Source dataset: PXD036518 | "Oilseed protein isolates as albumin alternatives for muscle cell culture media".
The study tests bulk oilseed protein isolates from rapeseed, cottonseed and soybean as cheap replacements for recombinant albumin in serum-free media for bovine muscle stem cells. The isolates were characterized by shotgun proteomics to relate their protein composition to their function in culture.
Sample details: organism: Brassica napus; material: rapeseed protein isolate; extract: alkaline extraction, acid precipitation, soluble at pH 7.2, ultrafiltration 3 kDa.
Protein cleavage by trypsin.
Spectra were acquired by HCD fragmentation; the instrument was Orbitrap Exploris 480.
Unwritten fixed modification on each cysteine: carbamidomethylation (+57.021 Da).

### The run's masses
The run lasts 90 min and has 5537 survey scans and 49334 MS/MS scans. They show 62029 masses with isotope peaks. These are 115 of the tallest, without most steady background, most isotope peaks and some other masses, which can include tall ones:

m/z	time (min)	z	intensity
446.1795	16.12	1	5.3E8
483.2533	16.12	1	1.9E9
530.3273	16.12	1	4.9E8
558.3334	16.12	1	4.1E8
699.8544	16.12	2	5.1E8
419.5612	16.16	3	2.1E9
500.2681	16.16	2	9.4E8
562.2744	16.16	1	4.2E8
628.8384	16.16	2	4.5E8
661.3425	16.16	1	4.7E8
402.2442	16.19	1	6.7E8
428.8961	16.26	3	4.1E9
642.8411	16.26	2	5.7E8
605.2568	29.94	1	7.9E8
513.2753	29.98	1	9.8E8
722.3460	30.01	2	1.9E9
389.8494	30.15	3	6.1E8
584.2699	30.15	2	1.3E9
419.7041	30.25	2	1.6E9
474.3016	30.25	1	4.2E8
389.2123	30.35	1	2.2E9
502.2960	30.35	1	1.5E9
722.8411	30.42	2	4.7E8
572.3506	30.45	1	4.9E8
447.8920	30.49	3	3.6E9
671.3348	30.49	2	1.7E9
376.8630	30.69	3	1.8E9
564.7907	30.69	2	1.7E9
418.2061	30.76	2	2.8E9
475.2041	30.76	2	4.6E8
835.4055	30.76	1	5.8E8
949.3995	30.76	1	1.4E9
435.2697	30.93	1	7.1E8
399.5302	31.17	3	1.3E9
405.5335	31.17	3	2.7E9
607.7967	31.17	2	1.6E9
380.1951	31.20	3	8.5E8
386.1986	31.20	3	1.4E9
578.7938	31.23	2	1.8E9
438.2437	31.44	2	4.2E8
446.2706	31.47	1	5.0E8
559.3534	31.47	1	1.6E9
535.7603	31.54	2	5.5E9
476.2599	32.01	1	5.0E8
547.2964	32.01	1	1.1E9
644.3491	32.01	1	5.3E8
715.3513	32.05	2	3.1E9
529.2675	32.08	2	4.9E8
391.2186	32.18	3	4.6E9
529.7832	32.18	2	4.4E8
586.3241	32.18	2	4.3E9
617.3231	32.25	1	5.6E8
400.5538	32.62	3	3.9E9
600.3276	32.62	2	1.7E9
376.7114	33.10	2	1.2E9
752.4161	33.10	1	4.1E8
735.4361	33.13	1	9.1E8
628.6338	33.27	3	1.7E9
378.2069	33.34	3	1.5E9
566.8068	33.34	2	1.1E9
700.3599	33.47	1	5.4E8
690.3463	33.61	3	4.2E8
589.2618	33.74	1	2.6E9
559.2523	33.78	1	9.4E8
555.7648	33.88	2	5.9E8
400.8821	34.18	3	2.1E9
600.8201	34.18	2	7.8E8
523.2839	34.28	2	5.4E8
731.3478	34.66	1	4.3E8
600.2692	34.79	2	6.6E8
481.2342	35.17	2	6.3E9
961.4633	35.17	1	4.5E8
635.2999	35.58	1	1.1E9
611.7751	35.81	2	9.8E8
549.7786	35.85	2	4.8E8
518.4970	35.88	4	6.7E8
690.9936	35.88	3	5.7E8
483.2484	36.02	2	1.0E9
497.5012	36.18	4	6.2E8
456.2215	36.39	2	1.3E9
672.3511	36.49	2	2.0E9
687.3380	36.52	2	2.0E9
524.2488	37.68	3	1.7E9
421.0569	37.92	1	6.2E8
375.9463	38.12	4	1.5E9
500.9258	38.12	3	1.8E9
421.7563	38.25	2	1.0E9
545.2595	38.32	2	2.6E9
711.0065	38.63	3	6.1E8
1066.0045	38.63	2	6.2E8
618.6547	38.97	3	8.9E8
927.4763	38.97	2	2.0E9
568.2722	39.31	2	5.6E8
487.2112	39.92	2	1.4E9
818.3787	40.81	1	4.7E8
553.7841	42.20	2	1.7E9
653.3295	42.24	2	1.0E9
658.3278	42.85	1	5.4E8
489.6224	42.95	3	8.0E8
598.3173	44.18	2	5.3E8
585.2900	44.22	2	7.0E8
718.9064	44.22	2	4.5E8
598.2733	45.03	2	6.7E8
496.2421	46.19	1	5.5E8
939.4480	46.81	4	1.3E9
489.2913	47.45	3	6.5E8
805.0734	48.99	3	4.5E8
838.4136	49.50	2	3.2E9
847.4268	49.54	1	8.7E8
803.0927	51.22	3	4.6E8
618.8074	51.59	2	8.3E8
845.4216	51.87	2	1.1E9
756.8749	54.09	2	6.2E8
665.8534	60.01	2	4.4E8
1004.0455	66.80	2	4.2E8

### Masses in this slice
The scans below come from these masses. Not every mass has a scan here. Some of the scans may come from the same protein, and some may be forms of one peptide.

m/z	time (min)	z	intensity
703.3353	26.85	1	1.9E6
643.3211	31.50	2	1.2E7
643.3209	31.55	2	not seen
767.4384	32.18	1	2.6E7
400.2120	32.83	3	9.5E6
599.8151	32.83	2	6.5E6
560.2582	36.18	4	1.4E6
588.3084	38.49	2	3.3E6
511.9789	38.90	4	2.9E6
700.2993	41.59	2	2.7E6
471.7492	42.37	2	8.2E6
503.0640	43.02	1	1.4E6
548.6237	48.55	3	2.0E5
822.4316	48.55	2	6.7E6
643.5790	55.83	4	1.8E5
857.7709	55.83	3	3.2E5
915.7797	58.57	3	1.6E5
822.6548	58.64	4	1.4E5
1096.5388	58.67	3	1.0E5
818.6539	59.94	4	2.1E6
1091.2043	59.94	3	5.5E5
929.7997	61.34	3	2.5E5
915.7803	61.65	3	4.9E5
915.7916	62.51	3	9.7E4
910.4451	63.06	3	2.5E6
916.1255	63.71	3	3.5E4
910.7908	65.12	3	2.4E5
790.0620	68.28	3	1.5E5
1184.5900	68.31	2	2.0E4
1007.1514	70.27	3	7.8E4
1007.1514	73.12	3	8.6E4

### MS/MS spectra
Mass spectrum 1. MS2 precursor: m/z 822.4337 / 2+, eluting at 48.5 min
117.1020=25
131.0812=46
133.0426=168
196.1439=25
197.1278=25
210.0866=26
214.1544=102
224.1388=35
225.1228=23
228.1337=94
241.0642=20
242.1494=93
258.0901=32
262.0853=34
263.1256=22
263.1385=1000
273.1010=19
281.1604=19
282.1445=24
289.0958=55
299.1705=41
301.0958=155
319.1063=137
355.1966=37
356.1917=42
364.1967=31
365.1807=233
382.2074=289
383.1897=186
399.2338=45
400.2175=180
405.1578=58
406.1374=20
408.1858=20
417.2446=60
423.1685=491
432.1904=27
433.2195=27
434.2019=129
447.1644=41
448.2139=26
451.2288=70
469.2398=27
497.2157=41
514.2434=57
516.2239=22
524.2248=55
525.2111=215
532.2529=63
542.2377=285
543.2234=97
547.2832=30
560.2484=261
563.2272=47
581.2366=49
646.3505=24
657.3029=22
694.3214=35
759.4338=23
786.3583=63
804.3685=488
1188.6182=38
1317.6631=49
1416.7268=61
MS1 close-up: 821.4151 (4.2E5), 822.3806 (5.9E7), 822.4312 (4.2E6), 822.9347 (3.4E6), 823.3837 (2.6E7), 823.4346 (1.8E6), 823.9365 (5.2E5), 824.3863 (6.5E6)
Rank 1: VQVESDNLLVVSGER - highly likely
Protein: a variant or close relative of hypothetical protein (DARMORV10_A10P25740.1, I7DDY9)
Peak labels: y4 at 448.2139, y5 at 547.2832, y6 at 646.3505, y7 at 759.4338, y11 at 1188.6182, y12 at 1317.6631, y13 at 1416.7268, b2 at 228.1337

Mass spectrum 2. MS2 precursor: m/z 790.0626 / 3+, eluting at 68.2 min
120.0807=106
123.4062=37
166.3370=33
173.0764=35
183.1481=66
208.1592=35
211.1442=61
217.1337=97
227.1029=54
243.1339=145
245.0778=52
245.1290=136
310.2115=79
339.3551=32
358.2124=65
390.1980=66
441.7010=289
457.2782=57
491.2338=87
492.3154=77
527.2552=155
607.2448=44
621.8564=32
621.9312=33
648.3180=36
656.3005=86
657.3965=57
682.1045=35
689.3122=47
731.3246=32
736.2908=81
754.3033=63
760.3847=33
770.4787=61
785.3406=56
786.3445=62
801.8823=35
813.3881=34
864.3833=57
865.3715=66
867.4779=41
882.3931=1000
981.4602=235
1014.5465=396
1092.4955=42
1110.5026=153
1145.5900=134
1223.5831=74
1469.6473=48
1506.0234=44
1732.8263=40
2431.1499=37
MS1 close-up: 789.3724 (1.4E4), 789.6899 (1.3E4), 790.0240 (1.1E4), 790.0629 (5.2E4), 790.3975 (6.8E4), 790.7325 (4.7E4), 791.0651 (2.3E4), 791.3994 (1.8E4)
Rank 1: FPIVSILEDMLEVPEEHNEK - almost certain
Protein: a variant or close relative of hypothetical protein (DARMORV10_A10P25740.1, I7DDY9)
Peak labels: y3 at 390.1980, y4 at 527.2552, y5 at 656.3005, y6 at 785.3406, y7 at 882.3931, y7++ at 441.7010, y8 at 981.4602, y8++ at 491.2338, y9 at 1110.5026, y10 at 1223.5831, y12 at 1469.6473, b2 at 245.1290, b3 at 358.2124, b4 at 457.2782, b6 at 657.3965, b7 at 770.4787, b9 at 1014.5465, b10 at 1145.5900, y7-H2O at 864.3833, y7-NH3 at 865.3715, y9-H2O at 1092.4955, a2 at 217.1337, int PI-CO at 183.1481, int PI at 211.1442, int PE at 227.1029, int LE at 243.1339, int ED at 245.0778, int PIV at 310.2115, int PEEHN at 607.2448, int PEEHNE at 736.2908, immonium F at 120.0807

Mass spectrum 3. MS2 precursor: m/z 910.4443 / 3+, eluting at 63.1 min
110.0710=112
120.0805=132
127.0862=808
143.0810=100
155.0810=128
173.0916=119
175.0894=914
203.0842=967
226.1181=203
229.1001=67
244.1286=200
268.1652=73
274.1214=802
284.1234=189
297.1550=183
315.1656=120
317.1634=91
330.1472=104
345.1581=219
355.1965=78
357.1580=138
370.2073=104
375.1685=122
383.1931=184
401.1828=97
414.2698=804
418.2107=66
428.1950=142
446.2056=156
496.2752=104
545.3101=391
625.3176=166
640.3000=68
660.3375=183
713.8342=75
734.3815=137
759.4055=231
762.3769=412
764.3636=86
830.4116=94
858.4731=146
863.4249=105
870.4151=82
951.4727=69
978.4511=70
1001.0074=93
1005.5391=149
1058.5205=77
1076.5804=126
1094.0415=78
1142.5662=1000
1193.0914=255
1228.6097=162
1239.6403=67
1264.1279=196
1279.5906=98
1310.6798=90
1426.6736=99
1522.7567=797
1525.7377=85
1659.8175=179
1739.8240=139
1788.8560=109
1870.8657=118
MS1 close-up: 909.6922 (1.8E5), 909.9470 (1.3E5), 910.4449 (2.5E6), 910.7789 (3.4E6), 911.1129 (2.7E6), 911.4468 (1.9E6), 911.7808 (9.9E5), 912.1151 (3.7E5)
Rank 1: AMAATPADVIEHPDAYAFVVDMPGIK - almost certain
Protein: a variant or close relative of hypothetical protein (DARMORV10_A10P25740.1, I7DDY9)
Peak labels: y4 at 414.2698, y5 at 545.3101, y6 at 660.3375, y7 at 759.4055, y8 at 858.4731, y9 at 1005.5391, y10 at 1076.5804, y11 at 1239.6403, y12 at 1310.6798, y14 at 1522.7567, y15 at 1659.8175, y15++ at 830.4116, y16 at 1788.8560, y17++ at 951.4727, y18++ at 1001.0074, y19++ at 1058.5205, y20++ at 1094.0415, y21++ at 1142.5662, y22++ at 1193.0914, y23++ at 1228.6097, y24++ at 1264.1279, b2 at 203.0842, b3 at 274.1214, b4 at 345.1581, b5 at 446.2056, b5-H2O at 428.1950, a2 at 175.0894, a4 at 317.1634, a5 at 418.2107, int PG-CO at 127.0862, int AA at 143.0810, int PG at 155.0810, int AT at 173.0916, int AAT-H2O at 226.1181, int MP at 229.1001, int AAT at 244.1286, int PGI at 268.1652, int PAD at 284.1234, int MAAT at 375.1685, int PADV at 383.1931, int PADVI at 496.2752, int PADVIE at 625.3176, immonium H at 110.0710, immonium F at 120.0805

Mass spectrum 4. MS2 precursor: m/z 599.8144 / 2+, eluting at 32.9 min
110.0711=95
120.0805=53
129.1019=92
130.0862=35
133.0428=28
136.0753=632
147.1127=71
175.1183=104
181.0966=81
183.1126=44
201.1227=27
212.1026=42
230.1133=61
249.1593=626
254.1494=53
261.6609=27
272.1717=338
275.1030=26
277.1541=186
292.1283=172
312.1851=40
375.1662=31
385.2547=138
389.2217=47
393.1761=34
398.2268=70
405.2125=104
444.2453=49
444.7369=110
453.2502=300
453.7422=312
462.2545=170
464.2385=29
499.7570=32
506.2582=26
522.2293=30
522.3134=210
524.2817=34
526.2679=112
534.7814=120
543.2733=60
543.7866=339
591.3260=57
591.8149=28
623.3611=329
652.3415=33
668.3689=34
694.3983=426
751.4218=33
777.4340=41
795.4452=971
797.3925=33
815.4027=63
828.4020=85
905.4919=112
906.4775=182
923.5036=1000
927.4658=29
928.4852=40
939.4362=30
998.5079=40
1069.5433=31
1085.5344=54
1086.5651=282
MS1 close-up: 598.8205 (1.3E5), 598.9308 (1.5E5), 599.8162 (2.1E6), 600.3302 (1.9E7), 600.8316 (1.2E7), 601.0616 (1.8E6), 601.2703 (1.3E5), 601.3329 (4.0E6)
Rank 1: ISAVCHDGVLK - highly likely
Protein: a variant or close relative of hypothetical protein (DARMORV10_A10P25740.1, I7DDY9)
Peak labels: y1 at 147.1127, y6 at 668.3689, y7 at 828.4020, y8 at 927.4658, y8++ at 464.2385, y9 at 998.5079, y9++ at 499.7570, y10 at 1085.5344, y10++ at 543.2733, b2 at 201.1227, b9 at 939.4362, y1-H2O at 129.1019, y1-NH3 at 130.0862, b2-H2O at 183.1126, b3-H2O at 254.1494, immonium H at 110.0711, immonium C(cam) at 133.0428
Probable co-eluting peptide: IYQTATHLPR, charge 2, m/z 600.33; its peaks: y1 at 175.1183, y2 at 272.1717, b2 at 277.1541, y3 at 385.2547, b3 at 405.2125, b4 at 506.2582, y4 at 522.3134, y5 at 623.3611, y6 at 694.3983, y7 at 795.4452, b7 at 815.4027, y8 at 923.5036, b8 at 928.4852, y9 at 1086.5651

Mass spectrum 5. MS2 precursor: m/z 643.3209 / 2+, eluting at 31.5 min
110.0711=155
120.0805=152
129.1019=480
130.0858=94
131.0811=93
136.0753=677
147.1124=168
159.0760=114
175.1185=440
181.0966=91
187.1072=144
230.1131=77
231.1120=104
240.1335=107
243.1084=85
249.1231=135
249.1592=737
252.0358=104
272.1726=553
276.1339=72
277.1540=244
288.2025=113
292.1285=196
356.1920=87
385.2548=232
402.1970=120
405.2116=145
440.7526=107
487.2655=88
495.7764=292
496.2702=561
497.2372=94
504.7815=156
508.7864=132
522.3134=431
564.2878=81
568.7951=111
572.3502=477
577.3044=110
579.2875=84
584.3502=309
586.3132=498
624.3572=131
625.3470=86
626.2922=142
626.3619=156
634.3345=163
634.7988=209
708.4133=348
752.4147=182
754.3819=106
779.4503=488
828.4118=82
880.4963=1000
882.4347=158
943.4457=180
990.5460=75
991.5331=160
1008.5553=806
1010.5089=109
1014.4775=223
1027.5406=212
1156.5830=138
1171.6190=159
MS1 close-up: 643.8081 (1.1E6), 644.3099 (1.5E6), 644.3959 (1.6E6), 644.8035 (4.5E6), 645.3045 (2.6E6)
Rank 1: SALADGDHSSVVK - highly likely
Protein: superoxide dismutase (HID58_082367, A0ABQ7YAF3)
Peak labels: y1 at 147.1124, y8 at 828.4118, y9 at 943.4457, y10 at 1014.4775, y11++ at 564.2878, b2 at 159.0760, y1-H2O at 129.1019, y1-NH3 at 130.0858, b6-H2O at 497.2372, a2 at 131.0811, immonium H at 110.0711
Probable co-eluting peptide: KEFQQAQHLR, charge 2, m/z 642.84; its peaks: y1 at 175.1185, y2 at 288.2025, b3 at 405.2116, y5 at 624.3572, y6 at 752.4147, y8 at 1027.5406, y9 at 1156.5830

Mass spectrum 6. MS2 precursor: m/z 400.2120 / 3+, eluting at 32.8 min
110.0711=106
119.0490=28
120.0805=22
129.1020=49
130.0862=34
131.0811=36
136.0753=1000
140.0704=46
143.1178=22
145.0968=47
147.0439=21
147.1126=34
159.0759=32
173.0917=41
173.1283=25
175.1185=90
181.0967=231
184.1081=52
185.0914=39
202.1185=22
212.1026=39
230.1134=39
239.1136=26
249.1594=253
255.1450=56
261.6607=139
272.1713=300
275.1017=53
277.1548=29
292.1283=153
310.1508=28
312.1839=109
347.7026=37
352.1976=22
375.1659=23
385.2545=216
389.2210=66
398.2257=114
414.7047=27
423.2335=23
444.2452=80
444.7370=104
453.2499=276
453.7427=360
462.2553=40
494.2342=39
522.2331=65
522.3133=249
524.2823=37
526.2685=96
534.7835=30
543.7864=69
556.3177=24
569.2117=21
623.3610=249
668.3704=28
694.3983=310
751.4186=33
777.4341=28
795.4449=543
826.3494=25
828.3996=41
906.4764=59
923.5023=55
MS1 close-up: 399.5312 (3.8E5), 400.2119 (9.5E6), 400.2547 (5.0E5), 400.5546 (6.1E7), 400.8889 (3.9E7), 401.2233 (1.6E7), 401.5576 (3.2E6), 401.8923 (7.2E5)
Same neutral mass as scan 4, at another charge and at about the same time. Shared peaks include scan 4's y1, y6 and y7.
Rank 1: ISAVCHDGVLK - highly likely
Protein: a variant or close relative of hypothetical protein (DARMORV10_A10P25740.1, I7DDY9)
Peak labels: y1 at 147.1126, y6 at 668.3704, y7 at 828.3996, y7++ at 414.7047, y1-H2O at 129.1020, y1-NH3 at 130.0862, a2 at 173.1283, immonium H at 110.0711
Probable co-eluting peptide: IYQTATHLPR, charge 3, m/z 400.55; its peaks: y1 at 175.1185, y2 at 272.1713, b2 at 277.1548, y3 at 385.2545, y4 at 522.3133, y5 at 623.3610, y6 at 694.3983, y7 at 795.4449, y8 at 923.5023

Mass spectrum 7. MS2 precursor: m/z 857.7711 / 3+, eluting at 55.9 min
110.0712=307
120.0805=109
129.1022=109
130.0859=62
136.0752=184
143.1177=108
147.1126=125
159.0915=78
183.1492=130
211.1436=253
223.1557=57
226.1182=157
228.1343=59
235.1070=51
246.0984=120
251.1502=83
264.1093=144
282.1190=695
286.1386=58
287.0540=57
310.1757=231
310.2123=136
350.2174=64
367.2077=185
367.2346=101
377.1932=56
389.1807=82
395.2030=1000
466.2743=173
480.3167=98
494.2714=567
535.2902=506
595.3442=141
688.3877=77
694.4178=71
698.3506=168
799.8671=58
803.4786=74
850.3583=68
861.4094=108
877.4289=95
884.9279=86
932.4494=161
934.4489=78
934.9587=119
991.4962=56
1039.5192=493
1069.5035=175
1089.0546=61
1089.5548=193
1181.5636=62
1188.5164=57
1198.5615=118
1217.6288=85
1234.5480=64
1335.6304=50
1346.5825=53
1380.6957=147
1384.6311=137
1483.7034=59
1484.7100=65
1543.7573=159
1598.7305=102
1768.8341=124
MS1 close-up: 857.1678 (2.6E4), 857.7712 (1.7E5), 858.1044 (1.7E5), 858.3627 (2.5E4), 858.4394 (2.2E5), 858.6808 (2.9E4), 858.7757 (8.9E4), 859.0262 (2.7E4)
Rank 1: GSHLVPLVGIDVWEHAYYPQYK - almost certain
Protein: superoxide dismutase (HID58_082367, A0ABQ7YAF3)
Peak labels: y1 at 147.1126, y2 at 310.1757, y4 at 535.2902, y5 at 698.3506, y6 at 861.4094, y7 at 932.4494, y8 at 1069.5035, y9 at 1198.5615, y10 at 1384.6311, y11 at 1483.7034, y12 at 1598.7305, y12++ at 799.8671, y14 at 1768.8341, y14++ at 884.9279, y15++ at 934.4489, y17++ at 1039.5192, y18++ at 1089.0546, b3 at 282.1190, b4 at 395.2030, b5 at 494.2714, b8 at 803.4786, y1-H2O at 129.1022, y1-NH3 at 130.0859, b3-H2O at 264.1093, b4-H2O at 377.1932, a4 at 367.2077, a5 at 466.2743, int PL-CO at 183.1492, int PL at 211.1436, int HL-CO at 223.1557, int PQ at 226.1182, int AY at 235.1070, int HL at 251.1502, int GID at 286.1386, int LVP at 310.2123, int HLV at 350.2174, int PLVG at 367.2346, int YPQ at 389.1807, int PLVGI at 480.3167, int PLVGID at 595.3442, immonium H at 110.0712, immonium Y at 136.0752, immonium W at 159.0915, y15++ M+1 at 934.9587, y11 M+1 at 1484.7100

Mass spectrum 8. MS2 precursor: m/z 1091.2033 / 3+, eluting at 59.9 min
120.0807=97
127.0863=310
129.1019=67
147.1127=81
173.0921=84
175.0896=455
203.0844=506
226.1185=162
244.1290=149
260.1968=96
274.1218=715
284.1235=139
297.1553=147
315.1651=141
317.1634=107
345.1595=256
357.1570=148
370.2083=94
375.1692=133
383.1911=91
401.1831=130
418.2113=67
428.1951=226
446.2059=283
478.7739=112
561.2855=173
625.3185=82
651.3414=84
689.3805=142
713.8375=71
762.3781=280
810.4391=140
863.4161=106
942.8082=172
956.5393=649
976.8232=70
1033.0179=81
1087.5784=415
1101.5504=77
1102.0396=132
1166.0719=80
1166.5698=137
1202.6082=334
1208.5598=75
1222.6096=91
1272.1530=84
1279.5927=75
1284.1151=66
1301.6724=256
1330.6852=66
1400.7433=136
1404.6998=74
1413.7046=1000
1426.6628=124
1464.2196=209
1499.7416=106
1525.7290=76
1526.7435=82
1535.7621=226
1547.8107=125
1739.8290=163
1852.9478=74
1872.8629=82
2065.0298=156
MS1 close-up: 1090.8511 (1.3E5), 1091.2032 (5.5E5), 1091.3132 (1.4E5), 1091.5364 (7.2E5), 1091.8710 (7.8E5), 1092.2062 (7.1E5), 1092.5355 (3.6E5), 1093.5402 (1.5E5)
Compared with scan 3, this peptide measures about 542.28 Da heavier. Recurring here: scan 3's b2, b3, b4 and b5. Shifted by that mass: scan 3's y4 to 956.5393 (y9 here), y5 to 1087.5784 (y10 here), y6 to 1202.6082 (y11 here), y7 to 1301.6724 (y12 here), y8 to 1400.7433 (y13 here).
Rank 1: AMAATPADVIEHPDAYAFVVDMPGIKGDEIK - almost certain
Protein: a variant or close relative of hypothetical protein (DARMORV10_A10P25740.1, I7DDY9)
Peak labels: y1 at 147.1127, y2 at 260.1968, y5 at 561.2855, y6 at 689.3805, y9 at 956.5393, y9++ at 478.7739, y10 at 1087.5784, y11 at 1202.6082, y12 at 1301.6724, y12++ at 651.3414, y13 at 1400.7433, y14 at 1547.8107, y17 at 1852.9478, y19 at 2065.0298, y19++ at 1033.0179, y20++ at 1101.5504, y21++ at 1166.0719, y22++ at 1222.6096, y23++ at 1272.1530, y26++ at 1413.7046, y27++ at 1464.2196, y28++ at 1499.7416, b2 at 203.0844, b3 at 274.1218, b4 at 345.1595, b5 at 446.2059, y1-H2O at 129.1019, y26-H2O++ at 1404.6998, y29-NH3++ at 1526.7435, b5-H2O at 428.1951, a2 at 175.0896, a4 at 317.1634, a5 at 418.2113, int AT at 173.0921, int AAT-H2O at 226.1185, int AAT at 244.1290, int PAD at 284.1235, int MAAT at 375.1692, int PADV at 383.1911, int PADVIE at 625.3185, immonium F at 120.0807, y21++ M+1 at 1166.5698

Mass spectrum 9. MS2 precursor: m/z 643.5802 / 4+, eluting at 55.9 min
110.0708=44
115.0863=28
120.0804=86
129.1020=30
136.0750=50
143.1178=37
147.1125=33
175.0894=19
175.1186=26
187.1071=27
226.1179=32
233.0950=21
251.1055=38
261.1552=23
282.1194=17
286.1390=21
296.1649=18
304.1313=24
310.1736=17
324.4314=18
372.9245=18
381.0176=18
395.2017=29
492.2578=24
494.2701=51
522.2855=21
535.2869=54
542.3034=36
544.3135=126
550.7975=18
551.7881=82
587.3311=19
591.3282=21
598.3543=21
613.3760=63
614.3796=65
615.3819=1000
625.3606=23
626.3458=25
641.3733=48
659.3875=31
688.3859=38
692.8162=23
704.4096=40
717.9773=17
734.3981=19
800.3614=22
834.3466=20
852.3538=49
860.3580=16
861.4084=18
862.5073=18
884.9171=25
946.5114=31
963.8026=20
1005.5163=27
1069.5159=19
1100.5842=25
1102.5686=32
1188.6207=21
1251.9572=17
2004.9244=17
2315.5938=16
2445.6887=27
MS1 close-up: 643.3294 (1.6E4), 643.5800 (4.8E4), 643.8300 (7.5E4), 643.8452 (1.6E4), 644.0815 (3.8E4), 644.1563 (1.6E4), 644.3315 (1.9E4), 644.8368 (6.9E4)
The same neutral mass as scan 7, in a different charge state and at about the same time. Recurring here: scan 7's b4, b5, y1, y2, y4, y6, y8 and y14++.
Rank 1: GSHLVPLVGIDVWEHAYYPQYK - almost certain
Protein: superoxide dismutase (HID58_082367, A0ABQ7YAF3)
Peak labels: y1 at 147.1125, y2 at 310.1736, y4 at 535.2869, y6 at 861.4084, y8 at 1069.5159, y10++ at 692.8162, y14++ at 884.9171, b3 at 282.1194, b4 at 395.2017, b5 at 494.2701, b6 at 591.3282, b6++ at 296.1649, b7 at 704.4096, y1-H2O at 129.1020, immonium H at 110.0708, immonium Y at 136.0750

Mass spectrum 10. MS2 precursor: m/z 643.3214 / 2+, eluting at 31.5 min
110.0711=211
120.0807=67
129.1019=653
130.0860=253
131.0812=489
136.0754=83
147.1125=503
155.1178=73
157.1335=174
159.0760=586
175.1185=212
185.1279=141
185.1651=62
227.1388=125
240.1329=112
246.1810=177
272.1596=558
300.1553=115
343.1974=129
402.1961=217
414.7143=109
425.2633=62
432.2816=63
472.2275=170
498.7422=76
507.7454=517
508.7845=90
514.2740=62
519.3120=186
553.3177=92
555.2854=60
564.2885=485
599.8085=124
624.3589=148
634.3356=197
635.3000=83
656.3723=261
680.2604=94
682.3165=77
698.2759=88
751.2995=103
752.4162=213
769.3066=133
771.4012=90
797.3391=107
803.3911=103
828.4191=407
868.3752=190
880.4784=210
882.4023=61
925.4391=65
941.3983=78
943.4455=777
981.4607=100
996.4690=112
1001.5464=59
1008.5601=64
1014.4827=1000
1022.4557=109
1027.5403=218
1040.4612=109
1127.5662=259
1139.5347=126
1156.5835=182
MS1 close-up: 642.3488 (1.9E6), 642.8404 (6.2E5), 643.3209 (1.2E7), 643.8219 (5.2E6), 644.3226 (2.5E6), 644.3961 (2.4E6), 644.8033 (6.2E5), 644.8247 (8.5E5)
Same precursor as scan 5 and at about the same time. The peaks in common include that scan's b2, y1, y8, y9, y10 and y11++.
Rank 1: SALADGDHSSVVK - almost certain
Protein: superoxide dismutase (HID58_082367, A0ABQ7YAF3)
Peak labels: y1 at 147.1125, y2 at 246.1810, y4 at 432.2816, y5 at 519.3120, y6 at 656.3723, y7 at 771.4012, y8 at 828.4191, y8++ at 414.7143, y9 at 943.4455, y9++ at 472.2275, y10 at 1014.4827, y10++ at 507.7454, y11 at 1127.5662, y11++ at 564.2885, y12++ at 599.8085, b2 at 159.0760, b3 at 272.1596, b4 at 343.1974, b10 at 941.3983, b11 at 1040.4612, b12 at 1139.5347, y1-H2O at 129.1019, y1-NH3 at 130.0860, y9-H2O at 925.4391, y10-H2O at 996.4690, y10-H2O++ at 498.7422, y11-H2O++ at 555.2854, b11-H2O at 1022.4557, a2 at 131.0812, int AL-CO at 157.1335, int AL at 185.1279, int LAD at 300.1553, immonium H at 110.0711
Probable co-eluting peptide: KEFQQAQHLR, charge 2, m/z 642.84; its peaks: y1 at 175.1185, y3 at 425.2633, y4 at 553.3177, y5 at 624.3589, y6 at 752.4162, y7 at 880.4784, y8 at 1027.5403, y9 at 1156.5835

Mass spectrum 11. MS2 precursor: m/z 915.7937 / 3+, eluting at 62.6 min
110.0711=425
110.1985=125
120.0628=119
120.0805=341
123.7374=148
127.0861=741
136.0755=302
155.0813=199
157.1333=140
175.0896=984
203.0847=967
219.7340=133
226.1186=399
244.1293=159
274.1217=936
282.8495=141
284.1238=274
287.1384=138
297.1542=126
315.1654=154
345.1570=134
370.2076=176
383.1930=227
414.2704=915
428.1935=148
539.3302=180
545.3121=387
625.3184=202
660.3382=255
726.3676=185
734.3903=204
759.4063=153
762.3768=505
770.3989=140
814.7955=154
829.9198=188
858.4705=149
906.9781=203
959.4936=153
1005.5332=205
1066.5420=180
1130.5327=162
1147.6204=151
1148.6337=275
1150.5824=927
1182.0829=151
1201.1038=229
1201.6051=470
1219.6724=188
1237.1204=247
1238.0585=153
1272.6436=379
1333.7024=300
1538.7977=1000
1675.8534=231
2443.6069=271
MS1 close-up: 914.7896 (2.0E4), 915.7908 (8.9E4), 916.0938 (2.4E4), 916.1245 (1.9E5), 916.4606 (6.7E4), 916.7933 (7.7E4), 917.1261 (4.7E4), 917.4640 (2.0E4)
Rank 1: AMAATPADVIEHPSSYVFVVDMPGIK - almost certain
Protein: a variant or close relative of hypothetical protein (DARMORV10_A10P25740.1, I7DDY9)
Peak labels: y4 at 414.2704, y5 at 545.3121, y6 at 660.3382, y7 at 759.4063, y8 at 858.4705, y9 at 1005.5332, y14 at 1538.7977, y15 at 1675.8534, y17++ at 959.4936, y19++ at 1066.5420, y21++ at 1150.5824, y22++ at 1201.1038, b2 at 203.0847, b3 at 274.1217, b4 at 345.1570, y15-NH3++ at 829.9198, b5-H2O at 428.1935, a2 at 175.0896, int PG-CO at 127.0861, int PG at 155.0813, int AAT-H2O at 226.1186, int AAT at 244.1293, int PAD at 284.1238, int PADV at 383.1930, int PADVIE at 625.3184, immonium H at 110.0711, immonium F at 120.0805, immonium Y at 136.0755, y22++ M+1 at 1201.6051

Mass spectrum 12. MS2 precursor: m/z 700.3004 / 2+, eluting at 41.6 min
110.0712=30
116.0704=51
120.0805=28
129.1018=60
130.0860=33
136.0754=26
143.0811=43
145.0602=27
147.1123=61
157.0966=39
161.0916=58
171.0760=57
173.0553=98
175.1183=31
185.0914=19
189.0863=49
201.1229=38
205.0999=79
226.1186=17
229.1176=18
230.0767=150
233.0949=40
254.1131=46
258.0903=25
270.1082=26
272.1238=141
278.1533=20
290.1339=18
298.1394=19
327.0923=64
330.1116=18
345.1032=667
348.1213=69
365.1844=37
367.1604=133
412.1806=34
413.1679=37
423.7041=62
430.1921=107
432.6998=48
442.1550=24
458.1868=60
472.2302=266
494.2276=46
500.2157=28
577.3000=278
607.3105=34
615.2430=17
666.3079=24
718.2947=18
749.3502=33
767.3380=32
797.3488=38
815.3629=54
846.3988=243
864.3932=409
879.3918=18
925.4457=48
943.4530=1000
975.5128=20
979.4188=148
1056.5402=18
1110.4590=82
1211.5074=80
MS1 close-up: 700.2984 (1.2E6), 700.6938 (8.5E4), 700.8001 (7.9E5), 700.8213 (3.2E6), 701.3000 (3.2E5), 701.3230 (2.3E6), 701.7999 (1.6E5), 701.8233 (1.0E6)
Rank 1: STTMDPCLESMK - almost certain
Protein: superoxide dismutase (HID58_082367, A0ABQ7YAF3)
Peak labels: y1 at 147.1123, y2 at 278.1533, y3 at 365.1844, y4 at 494.2276, y5 at 607.3105, y6 at 767.3380, y7 at 864.3932, y7++ at 432.6998, y8 at 979.4188, y9 at 1110.4590, y10 at 1211.5074, b2 at 189.0863, b3 at 290.1339, y1-H2O at 129.1018, y1-NH3 at 130.0860, b2-H2O at 171.0760, b3-H2O at 272.1238, b6-H2O at 615.2430, a2 at 161.0916, int TMD-H2O at 330.1116, int TMD at 348.1213, int PCLE at 500.2157
Probable co-eluting peptide: DGGDIPPGDPTTMK, charge 2, m/z 700.82; its peaks: b2 at 173.0553, b3 at 230.0767, b4 at 345.1032, b5 at 458.1868, y5 at 577.3000, y7 at 749.3502, y8 at 846.3988, y9 at 943.4530, y10 at 1056.5402

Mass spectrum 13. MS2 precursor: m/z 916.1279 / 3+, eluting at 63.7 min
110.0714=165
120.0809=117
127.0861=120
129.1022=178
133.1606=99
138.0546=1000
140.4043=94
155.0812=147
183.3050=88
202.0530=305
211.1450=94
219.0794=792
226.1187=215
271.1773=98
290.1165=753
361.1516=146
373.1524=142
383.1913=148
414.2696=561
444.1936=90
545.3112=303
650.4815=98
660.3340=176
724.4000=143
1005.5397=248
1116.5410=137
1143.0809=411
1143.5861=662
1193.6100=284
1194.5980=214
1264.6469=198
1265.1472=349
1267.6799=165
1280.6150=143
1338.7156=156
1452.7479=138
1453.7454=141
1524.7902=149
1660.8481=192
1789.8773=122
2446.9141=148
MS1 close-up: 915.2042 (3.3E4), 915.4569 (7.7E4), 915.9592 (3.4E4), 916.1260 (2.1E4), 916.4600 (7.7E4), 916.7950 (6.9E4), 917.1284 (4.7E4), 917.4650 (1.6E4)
Rank 1: AM[+15.9949]AATPADVIEHANAYVFVVDMPGIK - almost certain
Protein: a variant or close relative of hypothetical protein (DARMORV10_A10P25740.1, I7DDY9)
Peak labels: y4 at 414.2696, y5 at 545.3112, y6 at 660.3340, y9 at 1005.5397, y11 at 1267.6799, y12 at 1338.7156, y13 at 1452.7479, y15 at 1660.8481, y16 at 1789.8773, y21++ at 1143.0809, y22++ at 1193.6100, y24++ at 1264.6469, b2 at 219.0794, b3 at 290.1165, b4 at 361.1516, y1-H2O at 129.1022, b2-CH4SO at 155.0812, b3-CH4SO at 226.1187, b5-H2O at 444.1936, int PADV at 383.1913, immonium H at 110.0714, immonium F at 120.0809, y21++ M+1 at 1143.5861, y24++ M+1 at 1265.1472, y13 M+1 at 1453.7454

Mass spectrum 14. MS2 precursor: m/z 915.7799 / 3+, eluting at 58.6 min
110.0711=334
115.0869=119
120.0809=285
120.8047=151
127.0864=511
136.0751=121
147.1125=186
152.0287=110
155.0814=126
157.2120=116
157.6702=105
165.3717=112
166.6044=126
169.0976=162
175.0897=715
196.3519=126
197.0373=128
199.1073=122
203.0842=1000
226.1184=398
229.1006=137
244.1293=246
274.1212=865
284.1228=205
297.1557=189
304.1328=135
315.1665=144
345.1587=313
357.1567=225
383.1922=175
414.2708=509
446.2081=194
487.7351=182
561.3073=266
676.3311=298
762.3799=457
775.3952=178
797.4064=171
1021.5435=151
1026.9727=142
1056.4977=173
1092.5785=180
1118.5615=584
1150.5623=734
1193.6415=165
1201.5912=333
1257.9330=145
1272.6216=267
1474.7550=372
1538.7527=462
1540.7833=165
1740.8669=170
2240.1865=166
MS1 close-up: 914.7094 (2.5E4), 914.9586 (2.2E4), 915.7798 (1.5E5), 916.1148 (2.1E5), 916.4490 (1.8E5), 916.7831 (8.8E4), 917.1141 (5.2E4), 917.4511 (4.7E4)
Compared with scan 3, this peptide measures about 16.01 Da heavier. Shared peaks include scan 3's b2, b3, b4, b5 and y4. Moved by the same mass: scan 3's y5 to 561.3073, y6 to 676.3311, y7 to 775.3952, y9 to 1021.5435, y10 to 1092.5785.
Rank 1: AMAATPADVIEHPDAYAFVVDM[+15.9949]PGIK - highly likely
Protein: a variant or close relative of hypothetical protein (DARMORV10_A10P25740.1, I7DDY9)
Peak labels: y1 at 147.1125, y4 at 414.2708, y5 at 561.3073, y6 at 676.3311, y7 at 775.3952, y9 at 1021.5435, y10 at 1092.5785, y14 at 1538.7527, y21++ at 1150.5623, b2 at 203.0842, b3 at 274.1212, b4 at 345.1587, b5 at 446.2081, y14-CH4SO at 1474.7550, y16-CH4SO at 1740.8669, y21-CH4SO++ at 1118.5615, a2 at 175.0897, int PG-CO at 127.0864, int PG at 155.0814, int PA at 169.0976, int TP at 199.1073, int AAT-H2O at 226.1184, int AAT at 244.1293, int PAD at 284.1228, int PADV at 383.1922, immonium H at 110.0711, immonium F at 120.0809, immonium Y at 136.0751

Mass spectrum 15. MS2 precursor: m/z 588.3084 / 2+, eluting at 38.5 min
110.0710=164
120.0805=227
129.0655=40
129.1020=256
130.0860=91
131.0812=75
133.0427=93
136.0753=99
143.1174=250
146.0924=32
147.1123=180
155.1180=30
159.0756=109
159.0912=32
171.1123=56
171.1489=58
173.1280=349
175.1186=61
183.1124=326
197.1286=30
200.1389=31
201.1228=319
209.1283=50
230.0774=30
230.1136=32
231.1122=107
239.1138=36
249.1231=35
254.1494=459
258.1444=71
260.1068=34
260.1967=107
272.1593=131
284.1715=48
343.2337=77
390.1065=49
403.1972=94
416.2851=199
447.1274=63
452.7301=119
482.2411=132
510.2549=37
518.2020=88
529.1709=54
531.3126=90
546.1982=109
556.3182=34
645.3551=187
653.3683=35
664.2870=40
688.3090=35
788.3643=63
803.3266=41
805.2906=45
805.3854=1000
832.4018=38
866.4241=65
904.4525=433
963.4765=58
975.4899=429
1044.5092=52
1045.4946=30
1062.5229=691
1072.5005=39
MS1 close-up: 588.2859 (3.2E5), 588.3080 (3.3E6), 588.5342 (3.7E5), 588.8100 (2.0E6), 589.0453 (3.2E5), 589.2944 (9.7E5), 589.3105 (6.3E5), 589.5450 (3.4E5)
Rank 1: ISAVCNDGVLK - almost certain
Protein: a variant or close relative of hypothetical protein (DARMORV10_A10P25740.1, I7DDY9)
Peak labels: y1 at 147.1123, y2 at 260.1967, y4 at 416.2851, y5 at 531.3126, y6 at 645.3551, y7 at 805.3854, y7++ at 403.1972, y8 at 904.4525, y8++ at 452.7301, y9 at 975.4899, y10 at 1062.5229, b2 at 201.1228, b3 at 272.1593, y1-H2O at 129.1020, y1-NH3 at 130.0860, y7-NH3 at 788.3643, y10-H2O at 1044.5092, y10-NH3 at 1045.4946, b2-H2O at 183.1124, b3-H2O at 254.1494, a2 at 173.1280, int SA-CO at 131.0812, int AV-CO at 143.1174, int SA at 159.0756, int AV at 171.1123, int ND at 230.0774, int SAV at 258.1444, int VC at 260.1068, int CND at 390.1065, int CNDG at 447.1274, immonium C(cam) at 133.0427

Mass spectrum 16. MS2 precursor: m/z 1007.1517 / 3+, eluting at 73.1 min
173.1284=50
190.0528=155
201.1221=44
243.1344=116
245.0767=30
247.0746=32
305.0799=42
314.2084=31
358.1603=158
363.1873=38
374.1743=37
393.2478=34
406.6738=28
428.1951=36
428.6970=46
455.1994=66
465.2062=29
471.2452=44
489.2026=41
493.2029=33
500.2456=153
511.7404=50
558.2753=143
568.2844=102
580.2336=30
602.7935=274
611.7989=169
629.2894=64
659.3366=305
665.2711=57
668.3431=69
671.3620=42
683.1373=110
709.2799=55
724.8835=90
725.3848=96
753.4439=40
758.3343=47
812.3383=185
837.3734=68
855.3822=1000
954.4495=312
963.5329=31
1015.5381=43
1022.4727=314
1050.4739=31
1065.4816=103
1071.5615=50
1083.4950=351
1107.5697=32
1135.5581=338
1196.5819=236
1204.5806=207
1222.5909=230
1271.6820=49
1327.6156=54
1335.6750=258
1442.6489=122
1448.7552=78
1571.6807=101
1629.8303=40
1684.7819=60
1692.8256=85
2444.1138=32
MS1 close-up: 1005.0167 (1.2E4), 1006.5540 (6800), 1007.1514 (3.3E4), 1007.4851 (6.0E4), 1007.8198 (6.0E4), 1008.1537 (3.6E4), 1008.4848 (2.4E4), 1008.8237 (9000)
Rank 1: [+42.0106]-M[+15.9949]DFGRFPIISILEDMLEVPEEHSEK - almost certain
Protein: hypothetical protein (DARMORV10_A10P25740.1, I7DDY9)
Peak labels: y3 at 363.1873, y4 at 500.2456, y5 at 629.2894, y6 at 758.3343, y7 at 855.3822, y7++ at 428.1951, y8 at 954.4495, y9 at 1083.4950, y10 at 1196.5819, y11 at 1327.6156, y12 at 1442.6489, y13 at 1571.6807, y14 at 1684.7819, b1 at 190.0528, b2 at 305.0799, b5 at 665.2711, b6 at 812.3383, b6++ at 406.6738, b7++ at 455.1994, b8 at 1022.4727, b8++ at 511.7404, b9 at 1135.5581, b9++ at 568.2844, b10 at 1222.5909, b10++ at 611.7989, b11 at 1335.6750, b11++ at 668.3431, b12 at 1448.7552, b12++ at 724.8835, b14 at 1692.8256, y7-H2O at 837.3734, y9-H2O at 1065.4816, b9-CH4SO at 1071.5615, b10-H2O at 1204.5806, b10-H2O++ at 602.7935, b11-CH4SO at 1271.6820, b11-H2O++ at 659.3366, a9 at 1107.5697, int IS-CO at 173.1284, int IS at 201.1221, int LE at 243.1344, int ED at 245.0767, int DM at 247.0746, int IIS at 314.2084, int LED at 358.1603, int MLE at 374.1743, int ILED at 471.2452, int LEDM at 489.2026, int PEEH at 493.2029, int PEEHS at 580.2336, int PEEHSE at 709.2799, b12++ M+1 at 725.3848

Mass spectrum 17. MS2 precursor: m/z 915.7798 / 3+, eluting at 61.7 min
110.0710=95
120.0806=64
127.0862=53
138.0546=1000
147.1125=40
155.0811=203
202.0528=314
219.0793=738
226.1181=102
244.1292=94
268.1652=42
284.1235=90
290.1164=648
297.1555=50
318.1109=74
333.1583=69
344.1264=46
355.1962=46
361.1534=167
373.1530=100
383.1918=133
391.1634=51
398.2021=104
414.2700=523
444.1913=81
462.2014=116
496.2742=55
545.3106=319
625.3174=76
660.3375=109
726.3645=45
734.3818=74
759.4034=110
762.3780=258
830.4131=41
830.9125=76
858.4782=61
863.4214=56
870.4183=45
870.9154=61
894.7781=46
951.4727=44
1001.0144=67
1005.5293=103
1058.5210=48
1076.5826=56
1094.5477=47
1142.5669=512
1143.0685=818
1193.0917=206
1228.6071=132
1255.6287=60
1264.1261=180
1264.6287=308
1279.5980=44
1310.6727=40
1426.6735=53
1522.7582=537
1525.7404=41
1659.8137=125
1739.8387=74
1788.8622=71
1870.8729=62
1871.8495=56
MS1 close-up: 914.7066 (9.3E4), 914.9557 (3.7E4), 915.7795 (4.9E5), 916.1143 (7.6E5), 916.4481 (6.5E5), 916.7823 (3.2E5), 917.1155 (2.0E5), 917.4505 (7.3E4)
Compared with scan 3, this peptide measures about 16.01 Da heavier. Recurring here: scan 3's y16, y17++, y18++, y19++, y21++, y22++, y23++ and y24++. Moved by the same mass: that scan's b5 to 462.2014.
Rank 1: AM[+15.9949]AATPADVIEHPDAYAFVVDMPGIK - almost certain
Protein: a variant or close relative of hypothetical protein (DARMORV10_A10P25740.1, I7DDY9)
Peak labels: y1 at 147.1125, y4 at 414.2700, y5 at 545.3106, y6 at 660.3375, y7 at 759.4034, y8 at 858.4782, y10 at 1076.5826, y12 at 1310.6727, y14 at 1522.7582, y15 at 1659.8137, y15++ at 830.4131, y16 at 1788.8622, y17++ at 951.4727, y18++ at 1001.0144, y19++ at 1058.5210, y21++ at 1142.5669, y22++ at 1193.0917, y23++ at 1228.6071, y24++ at 1264.1261, b2 at 219.0793, b3 at 290.1164, b4 at 361.1534, b5 at 462.2014, b2-CH4SO at 155.0811, b3-CH4SO at 226.1181, b4-CH4SO at 297.1555, b5-CH4SO at 398.2021, b5-H2O at 444.1913, a4 at 333.1583, int AAT at 244.1292, int PGI at 268.1652, int PAD at 284.1235, int DMP at 344.1264, int PADV at 383.1918, int M[+15.9949]AAT at 391.1634, int PADVI at 496.2742, int PADVIE at 625.3174, immonium H at 110.0710, immonium F at 120.0806, y15++ M+1 at 830.9125, y21++ M+1 at 1143.0685, y24++ M+1 at 1264.6287

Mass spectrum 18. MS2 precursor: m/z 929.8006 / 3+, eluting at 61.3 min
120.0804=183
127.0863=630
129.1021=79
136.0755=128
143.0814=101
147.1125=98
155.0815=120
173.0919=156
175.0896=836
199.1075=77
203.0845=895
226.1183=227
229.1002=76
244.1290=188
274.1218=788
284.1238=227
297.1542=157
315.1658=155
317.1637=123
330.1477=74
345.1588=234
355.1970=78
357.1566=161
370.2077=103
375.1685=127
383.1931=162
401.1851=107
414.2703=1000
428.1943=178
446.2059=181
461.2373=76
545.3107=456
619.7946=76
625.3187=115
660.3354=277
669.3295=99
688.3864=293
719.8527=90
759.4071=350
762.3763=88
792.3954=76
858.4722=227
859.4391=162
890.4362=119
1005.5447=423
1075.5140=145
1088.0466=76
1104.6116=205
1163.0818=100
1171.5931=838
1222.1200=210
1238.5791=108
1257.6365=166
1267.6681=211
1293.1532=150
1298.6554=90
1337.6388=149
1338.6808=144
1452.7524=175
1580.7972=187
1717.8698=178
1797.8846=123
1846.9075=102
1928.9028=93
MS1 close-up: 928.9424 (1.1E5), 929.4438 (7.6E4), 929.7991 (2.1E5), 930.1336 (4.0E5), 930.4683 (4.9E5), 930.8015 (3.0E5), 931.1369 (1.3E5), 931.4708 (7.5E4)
Rank 1: AMAATPADVIEHQNAYVFVVDMPGIK - almost certain
Protein: a variant or close relative of hypothetical protein (DARMORV10_A10P25740.1, I7DDY9)
Peak labels: y1 at 147.1125, y4 at 414.2703, y5 at 545.3107, y6 at 660.3354, y7 at 759.4071, y8 at 858.4722, y9 at 1005.5447, y10 at 1104.6116, y11 at 1267.6681, y13 at 1452.7524, y14 at 1580.7972, y15 at 1717.8698, y15++ at 859.4391, y16 at 1846.9075, y21++ at 1171.5931, y22++ at 1222.1200, y23++ at 1257.6365, y24++ at 1293.1532, b2 at 203.0845, b3 at 274.1218, b4 at 345.1588, b5 at 446.2059, y1-H2O at 129.1021, y21-NH3++ at 1163.0818, b5-H2O at 428.1943, a2 at 175.0896, a4 at 317.1637, int PG-CO at 127.0863, int AA at 143.0814, int PG at 155.0815, int AT at 173.0919, int TP at 199.1075, int AAT-H2O at 226.1183, int MP at 229.1002, int AAT at 244.1290, int PAD at 284.1238, int MAAT at 375.1685, int PADV at 383.1931, int FVVD at 461.2373, int PADVIE at 625.3187, immonium F at 120.0804, immonium Y at 136.0755

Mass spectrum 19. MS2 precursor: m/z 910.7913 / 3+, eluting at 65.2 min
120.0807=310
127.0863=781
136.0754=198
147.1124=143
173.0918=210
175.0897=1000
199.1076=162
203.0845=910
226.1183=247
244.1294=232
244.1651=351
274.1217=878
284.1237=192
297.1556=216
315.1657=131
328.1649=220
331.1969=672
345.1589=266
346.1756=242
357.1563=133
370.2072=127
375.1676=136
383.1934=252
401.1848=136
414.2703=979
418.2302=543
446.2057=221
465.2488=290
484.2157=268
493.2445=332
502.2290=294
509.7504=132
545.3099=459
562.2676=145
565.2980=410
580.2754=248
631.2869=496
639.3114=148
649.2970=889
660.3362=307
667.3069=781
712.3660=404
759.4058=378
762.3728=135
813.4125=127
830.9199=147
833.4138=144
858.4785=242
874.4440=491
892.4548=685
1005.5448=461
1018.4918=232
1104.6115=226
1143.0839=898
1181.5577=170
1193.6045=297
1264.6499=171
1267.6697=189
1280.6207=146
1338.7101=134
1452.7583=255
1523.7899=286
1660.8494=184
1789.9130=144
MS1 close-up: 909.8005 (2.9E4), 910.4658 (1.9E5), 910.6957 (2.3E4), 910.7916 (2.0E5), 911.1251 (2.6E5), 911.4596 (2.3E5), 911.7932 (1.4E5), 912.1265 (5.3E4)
Relative to scan 13, the neutral mass is about 16.01 Da lighter. Shared peaks include that scan's y9, y11, y12, y13, y15, y21++, y22++ and y24++.
Rank 1: AMAATPADVIEHANAYVFVVDMPGIK - almost certain
Protein: a variant or close relative of hypothetical protein (DARMORV10_A10P25740.1, I7DDY9)
Peak labels: y1 at 147.1124, y4 at 414.2703, y5 at 545.3099, y6 at 660.3362, y7 at 759.4058, y8 at 858.4785, y9 at 1005.5448, y10 at 1104.6115, y11 at 1267.6697, y12 at 1338.7101, y13 at 1452.7583, y14 at 1523.7899, y15 at 1660.8494, y15++ at 830.9199, y21++ at 1143.0839, y22++ at 1193.6045, y24++ at 1264.6499, b2 at 203.0845, b3 at 274.1217, b4 at 345.1589, b5 at 446.2057, a2 at 175.0897, int AT at 173.0918, int TP at 199.1076, int AAT-H2O at 226.1183, int AAT at 244.1294, int PAD at 284.1237, int MAAT at 375.1676, int PADV at 383.1934, immonium F at 120.0807, immonium Y at 136.0754

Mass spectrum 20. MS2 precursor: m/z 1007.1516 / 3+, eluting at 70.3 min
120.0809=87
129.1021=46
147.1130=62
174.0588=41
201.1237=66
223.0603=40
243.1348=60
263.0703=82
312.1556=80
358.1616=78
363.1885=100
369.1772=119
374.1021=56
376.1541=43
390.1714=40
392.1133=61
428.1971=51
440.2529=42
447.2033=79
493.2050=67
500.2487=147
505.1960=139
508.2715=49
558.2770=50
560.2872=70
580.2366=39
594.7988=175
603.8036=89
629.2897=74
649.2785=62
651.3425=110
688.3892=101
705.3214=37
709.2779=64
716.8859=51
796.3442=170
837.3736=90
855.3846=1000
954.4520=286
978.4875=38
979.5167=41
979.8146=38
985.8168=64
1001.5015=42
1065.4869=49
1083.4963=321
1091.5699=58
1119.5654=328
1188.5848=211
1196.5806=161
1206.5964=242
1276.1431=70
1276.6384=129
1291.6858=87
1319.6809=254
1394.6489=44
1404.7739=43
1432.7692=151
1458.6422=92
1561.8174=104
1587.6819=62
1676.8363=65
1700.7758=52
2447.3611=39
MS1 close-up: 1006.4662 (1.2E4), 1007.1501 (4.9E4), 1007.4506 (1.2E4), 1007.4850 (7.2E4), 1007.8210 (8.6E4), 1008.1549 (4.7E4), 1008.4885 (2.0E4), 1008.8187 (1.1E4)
The same precursor as scan 16, but 3 min earlier. A modification may sit on another residue here, which would move the fragments between the two sites. Shared peaks include scan 16's y3, y4, y5, y7, y7++, y8, y9 and y10.
Rank 1: [+42.0106]-MDFGRFPIISILEDM[+15.9949]LEVPEEHSEK - almost certain
Protein: hypothetical protein (DARMORV10_A10P25740.1, I7DDY9)
Peak labels: y1 at 147.1130, y3 at 363.1885, y4 at 500.2487, y5 at 629.2897, y7 at 855.3846, y7++ at 428.1971, y8 at 954.4520, y9 at 1083.4963, y10 at 1196.5806, y12 at 1458.6422, y13 at 1587.6819, y14 at 1700.7758, b1 at 174.0588, b5 at 649.2785, b6 at 796.3442, b7++ at 447.2033, b9 at 1119.5654, b9++ at 560.2872, b10 at 1206.5964, b10++ at 603.8036, b11 at 1319.6809, b12 at 1432.7692, b12++ at 716.8859, b13 at 1561.8174, b14 at 1676.8363, y1-H2O at 129.1021, y7-H2O at 837.3736, y9-H2O at 1065.4869, y12-CH4SO at 1394.6489, b10-H2O at 1188.5848, b10-H2O++ at 594.7988, b11-H2O++ at 651.3425, a9 at 1091.5699, a11 at 1291.6858, a12 at 1404.7739, precursor-CH4SO+++ at 985.8168, int IS at 201.1237, int LE at 243.1348, int DM[+15.9949] at 263.0703, int LED at 358.1616, int EDM[+15.9949]-H2O at 374.1021, int DM[+15.9949]L at 376.1541, int M[+15.9949]LE at 390.1714, int EDM[+15.9949] at 392.1133, int PEEH at 493.2050, int LEDM[+15.9949] at 505.1960, int PEEHS at 580.2366, int PEEHSE at 709.2779, immonium F at 120.0809

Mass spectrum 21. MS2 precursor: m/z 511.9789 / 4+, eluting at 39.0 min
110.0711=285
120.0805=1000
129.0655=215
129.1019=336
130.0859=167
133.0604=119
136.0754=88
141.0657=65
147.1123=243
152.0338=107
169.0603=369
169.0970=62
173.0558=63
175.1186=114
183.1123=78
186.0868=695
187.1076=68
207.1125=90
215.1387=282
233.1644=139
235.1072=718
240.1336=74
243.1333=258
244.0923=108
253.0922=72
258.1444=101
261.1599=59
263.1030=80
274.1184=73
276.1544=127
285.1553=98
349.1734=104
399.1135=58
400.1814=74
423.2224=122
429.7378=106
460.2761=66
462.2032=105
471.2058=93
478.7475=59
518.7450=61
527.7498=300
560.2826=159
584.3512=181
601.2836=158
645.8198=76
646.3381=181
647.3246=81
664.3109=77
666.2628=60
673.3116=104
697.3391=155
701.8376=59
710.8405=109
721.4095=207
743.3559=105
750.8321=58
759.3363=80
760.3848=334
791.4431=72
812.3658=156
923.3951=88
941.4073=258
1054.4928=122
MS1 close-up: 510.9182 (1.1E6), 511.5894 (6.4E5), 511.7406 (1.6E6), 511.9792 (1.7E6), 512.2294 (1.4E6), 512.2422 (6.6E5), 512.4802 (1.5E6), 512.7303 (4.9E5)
Rank 1: GQVDQGDGSFLEDHHFEK - almost certain
Protein: 2Fe-2S ferredoxin-type domain-containing protein (HID58_059876, A0ABQ7ZV60)
Peak labels: y1 at 147.1123, y2 at 276.1544, y3 at 423.2224, y4 at 560.2826, y5 at 697.3391, y5++ at 349.1734, y6 at 812.3658, y7 at 941.4073, y7++ at 471.2058, y8 at 1054.4928, y8++ at 527.7498, y9++ at 601.2836, y11++ at 673.3116, y13++ at 759.3363, b2 at 186.0868, b3 at 285.1553, b4 at 400.1814, y1-H2O at 129.1019, y1-NH3 at 130.0859, y2-H2O at 258.1444, y7-H2O at 923.3951, y7-H2O++ at 462.2032, y8-H2O++ at 518.7450, y11-H2O++ at 664.3109, b2-NH3 at 169.0603, int GD at 173.0558, int SF-CO at 207.1125, int LE-CO at 215.1387, int FL-CO at 233.1644, int SF at 235.1072, int LE at 243.1333, int DQ at 244.0923, int DH at 253.0922, int FL at 261.1599, immonium H at 110.0711, immonium F at 120.0805

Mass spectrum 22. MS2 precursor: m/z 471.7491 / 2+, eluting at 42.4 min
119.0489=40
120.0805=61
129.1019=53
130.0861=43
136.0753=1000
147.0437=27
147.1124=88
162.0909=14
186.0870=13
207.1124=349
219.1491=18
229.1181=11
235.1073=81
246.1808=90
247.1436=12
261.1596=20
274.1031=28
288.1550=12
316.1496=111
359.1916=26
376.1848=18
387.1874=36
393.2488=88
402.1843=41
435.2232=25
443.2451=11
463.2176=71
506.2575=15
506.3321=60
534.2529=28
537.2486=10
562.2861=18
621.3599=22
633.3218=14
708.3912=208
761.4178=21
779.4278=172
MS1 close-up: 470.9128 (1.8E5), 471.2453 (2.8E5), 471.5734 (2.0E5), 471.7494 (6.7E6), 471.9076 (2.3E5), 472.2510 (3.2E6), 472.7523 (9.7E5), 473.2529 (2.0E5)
Rank 1: YASDIFVK - almost certain
Protein: superoxide dismutase (HID58_082367, A0ABQ7YAF3)
Peak labels: y1 at 147.1124, y2 at 246.1808, y3 at 393.2488, y4 at 506.3321, y5 at 621.3599, y6 at 708.3912, y7 at 779.4278, b2 at 235.1073, y1-H2O at 129.1019, y1-NH3 at 130.0861, y7-H2O at 761.4178, a2 at 207.1124, int FV-CO at 219.1491, int DI at 229.1181, int FV at 247.1436, int IF at 261.1596, int ASD at 274.1031, int SDI at 316.1496, int DIF at 376.1848, int ASDI at 387.1874, int SDIF at 463.2176, immonium F at 120.0805, immonium Y at 136.0753

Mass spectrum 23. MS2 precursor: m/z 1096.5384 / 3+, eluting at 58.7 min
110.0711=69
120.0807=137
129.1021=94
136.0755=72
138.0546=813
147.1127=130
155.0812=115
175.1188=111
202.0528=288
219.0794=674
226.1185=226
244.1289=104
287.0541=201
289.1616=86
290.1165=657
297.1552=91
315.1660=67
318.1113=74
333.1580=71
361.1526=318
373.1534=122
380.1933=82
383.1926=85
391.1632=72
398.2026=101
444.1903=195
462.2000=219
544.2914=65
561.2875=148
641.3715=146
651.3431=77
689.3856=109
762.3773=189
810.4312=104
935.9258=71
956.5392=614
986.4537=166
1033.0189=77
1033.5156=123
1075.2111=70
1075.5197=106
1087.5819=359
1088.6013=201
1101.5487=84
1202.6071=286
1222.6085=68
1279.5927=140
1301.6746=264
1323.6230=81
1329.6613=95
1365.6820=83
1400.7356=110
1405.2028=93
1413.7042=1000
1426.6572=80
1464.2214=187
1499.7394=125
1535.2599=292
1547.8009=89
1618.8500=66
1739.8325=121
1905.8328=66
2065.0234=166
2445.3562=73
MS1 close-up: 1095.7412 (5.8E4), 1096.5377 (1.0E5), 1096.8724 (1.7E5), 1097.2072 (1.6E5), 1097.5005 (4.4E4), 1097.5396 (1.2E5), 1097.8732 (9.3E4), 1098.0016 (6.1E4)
Against scan 8, the neutral mass is about 16.01 Da heavier. Recurring here: that scan's y14, y19, y19++, y20++, y22++, y26++, y27++ and y28++. Moved by the same mass: scan 8's b5 to 462.2000.
Rank 1: AM[+15.9949]AATPADVIEHPDAYAFVVDMPGIKGDEIK - almost certain
Protein: a variant or close relative of hypothetical protein (DARMORV10_A10P25740.1, I7DDY9)
Peak labels: y1 at 147.1127, y5 at 561.2875, y6 at 689.3856, y9 at 956.5392, y10 at 1087.5819, y10++ at 544.2914, y11 at 1202.6071, y12 at 1301.6746, y12++ at 651.3431, y13 at 1400.7356, y14 at 1547.8009, y15 at 1618.8500, y19 at 2065.0234, y19++ at 1033.0189, y20++ at 1101.5487, y22++ at 1222.6085, y24++ at 1329.6613, y26++ at 1413.7042, y27++ at 1464.2214, y28++ at 1499.7394, y29++ at 1535.2599, b2 at 219.0794, b3 at 290.1165, b4 at 361.1526, b5 at 462.2000, y1-H2O at 129.1021, y26-NH3++ at 1405.2028, b2-CH4SO at 155.0812, b3-CH4SO at 226.1185, b4-CH4SO at 297.1552, b5-CH4SO at 398.2026, b5-H2O at 444.1903, a4 at 333.1580, int AAT at 244.1289, int IEH at 380.1933, int PADV at 383.1926, int M[+15.9949]AAT at 391.1632, immonium H at 110.0711, immonium F at 120.0807, immonium Y at 136.0755, y19++ M+1 at 1033.5156

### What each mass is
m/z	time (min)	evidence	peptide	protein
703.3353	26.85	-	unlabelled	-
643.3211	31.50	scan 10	SALADGDHSSVVK	superoxide dismutase (A0ABQ7YAF3)
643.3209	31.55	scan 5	SALADGDHSSVVK	superoxide dismutase (A0ABQ7YAF3)
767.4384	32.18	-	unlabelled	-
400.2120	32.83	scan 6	ISAVCHDGVLK	a variant or close relative of hypothetical protein (I7DDY9)
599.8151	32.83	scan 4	ISAVCHDGVLK	a variant or close relative of hypothetical protein (I7DDY9)
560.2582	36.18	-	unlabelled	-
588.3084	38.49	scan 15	ISAVCNDGVLK	a variant or close relative of hypothetical protein (I7DDY9)
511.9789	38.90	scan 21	GQVDQGDGSFLEDHHFEK	2Fe-2S ferredoxin-type domain-containing protein (A0ABQ7ZV60)
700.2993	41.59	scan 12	STTMDPCLESMK	superoxide dismutase (A0ABQ7YAF3)
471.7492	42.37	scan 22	YASDIFVK	superoxide dismutase (A0ABQ7YAF3)
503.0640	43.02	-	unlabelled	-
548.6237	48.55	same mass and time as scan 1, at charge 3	VQVESDNLLVVSGER	a variant or close relative of hypothetical protein (I7DDY9)
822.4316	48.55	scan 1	VQVESDNLLVVSGER	a variant or close relative of hypothetical protein (I7DDY9)
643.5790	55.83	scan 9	GSHLVPLVGIDVWEHAYYPQYK	superoxide dismutase (A0ABQ7YAF3)
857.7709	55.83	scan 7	GSHLVPLVGIDVWEHAYYPQYK	superoxide dismutase (A0ABQ7YAF3)
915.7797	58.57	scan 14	AMAATPADVIEHPDAYAFVVDM[+15.9949]PGIK	a variant or close relative of hypothetical protein (I7DDY9)
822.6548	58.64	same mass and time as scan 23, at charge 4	AM[+15.9949]AATPADVIEHPDAYAFVVDMPGIKGDEIK	a variant or close relative of hypothetical protein (I7DDY9)
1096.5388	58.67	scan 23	AM[+15.9949]AATPADVIEHPDAYAFVVDMPGIKGDEIK	a variant or close relative of hypothetical protein (I7DDY9)
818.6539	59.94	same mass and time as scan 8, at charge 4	AMAATPADVIEHPDAYAFVVDMPGIKGDEIK	a variant or close relative of hypothetical protein (I7DDY9)
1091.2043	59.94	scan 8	AMAATPADVIEHPDAYAFVVDMPGIKGDEIK	a variant or close relative of hypothetical protein (I7DDY9)
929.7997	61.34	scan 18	AMAATPADVIEHQNAYVFVVDMPGIK	a variant or close relative of hypothetical protein (I7DDY9)
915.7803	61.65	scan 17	AM[+15.9949]AATPADVIEHPDAYAFVVDMPGIK	a variant or close relative of hypothetical protein (I7DDY9)
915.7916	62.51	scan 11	AMAATPADVIEHPSSYVFVVDMPGIK	a variant or close relative of hypothetical protein (I7DDY9)
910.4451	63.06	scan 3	AMAATPADVIEHPDAYAFVVDMPGIK	a variant or close relative of hypothetical protein (I7DDY9)
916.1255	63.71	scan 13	AM[+15.9949]AATPADVIEHANAYVFVVDMPGIK	a variant or close relative of hypothetical protein (I7DDY9)
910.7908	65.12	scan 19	AMAATPADVIEHANAYVFVVDMPGIK	a variant or close relative of hypothetical protein (I7DDY9)
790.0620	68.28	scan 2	FPIVSILEDMLEVPEEHNEK	a variant or close relative of hypothetical protein (I7DDY9)
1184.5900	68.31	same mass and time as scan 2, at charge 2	FPIVSILEDMLEVPEEHNEK	a variant or close relative of hypothetical protein (I7DDY9)
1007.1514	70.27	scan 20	[+42.0106]-MDFGRFPIISILEDM[+15.9949]LEVPEEHSEK	hypothetical protein (I7DDY9)
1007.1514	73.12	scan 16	[+42.0106]-M[+15.9949]DFGRFPIISILEDMLEVPEEHSEK	hypothetical protein (I7DDY9)

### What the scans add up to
- Scans 1, 2, 3, 4, 6, 8, 11, 13, 14, 15, 16, 17, 18, 19, 20 and 23: 10 peptides of hypothetical protein (DARMORV10_A10P25740.1, I7DDY9) or of its close relatives.
- Scans 5, 7, 9, 10, 12 and 22: 4 peptides of superoxide dismutase (HID58_082367, A0ABQ7YAF3). These scans cover residues 58-69, 116-128, 203-224 and 242-249 of its 390 residues.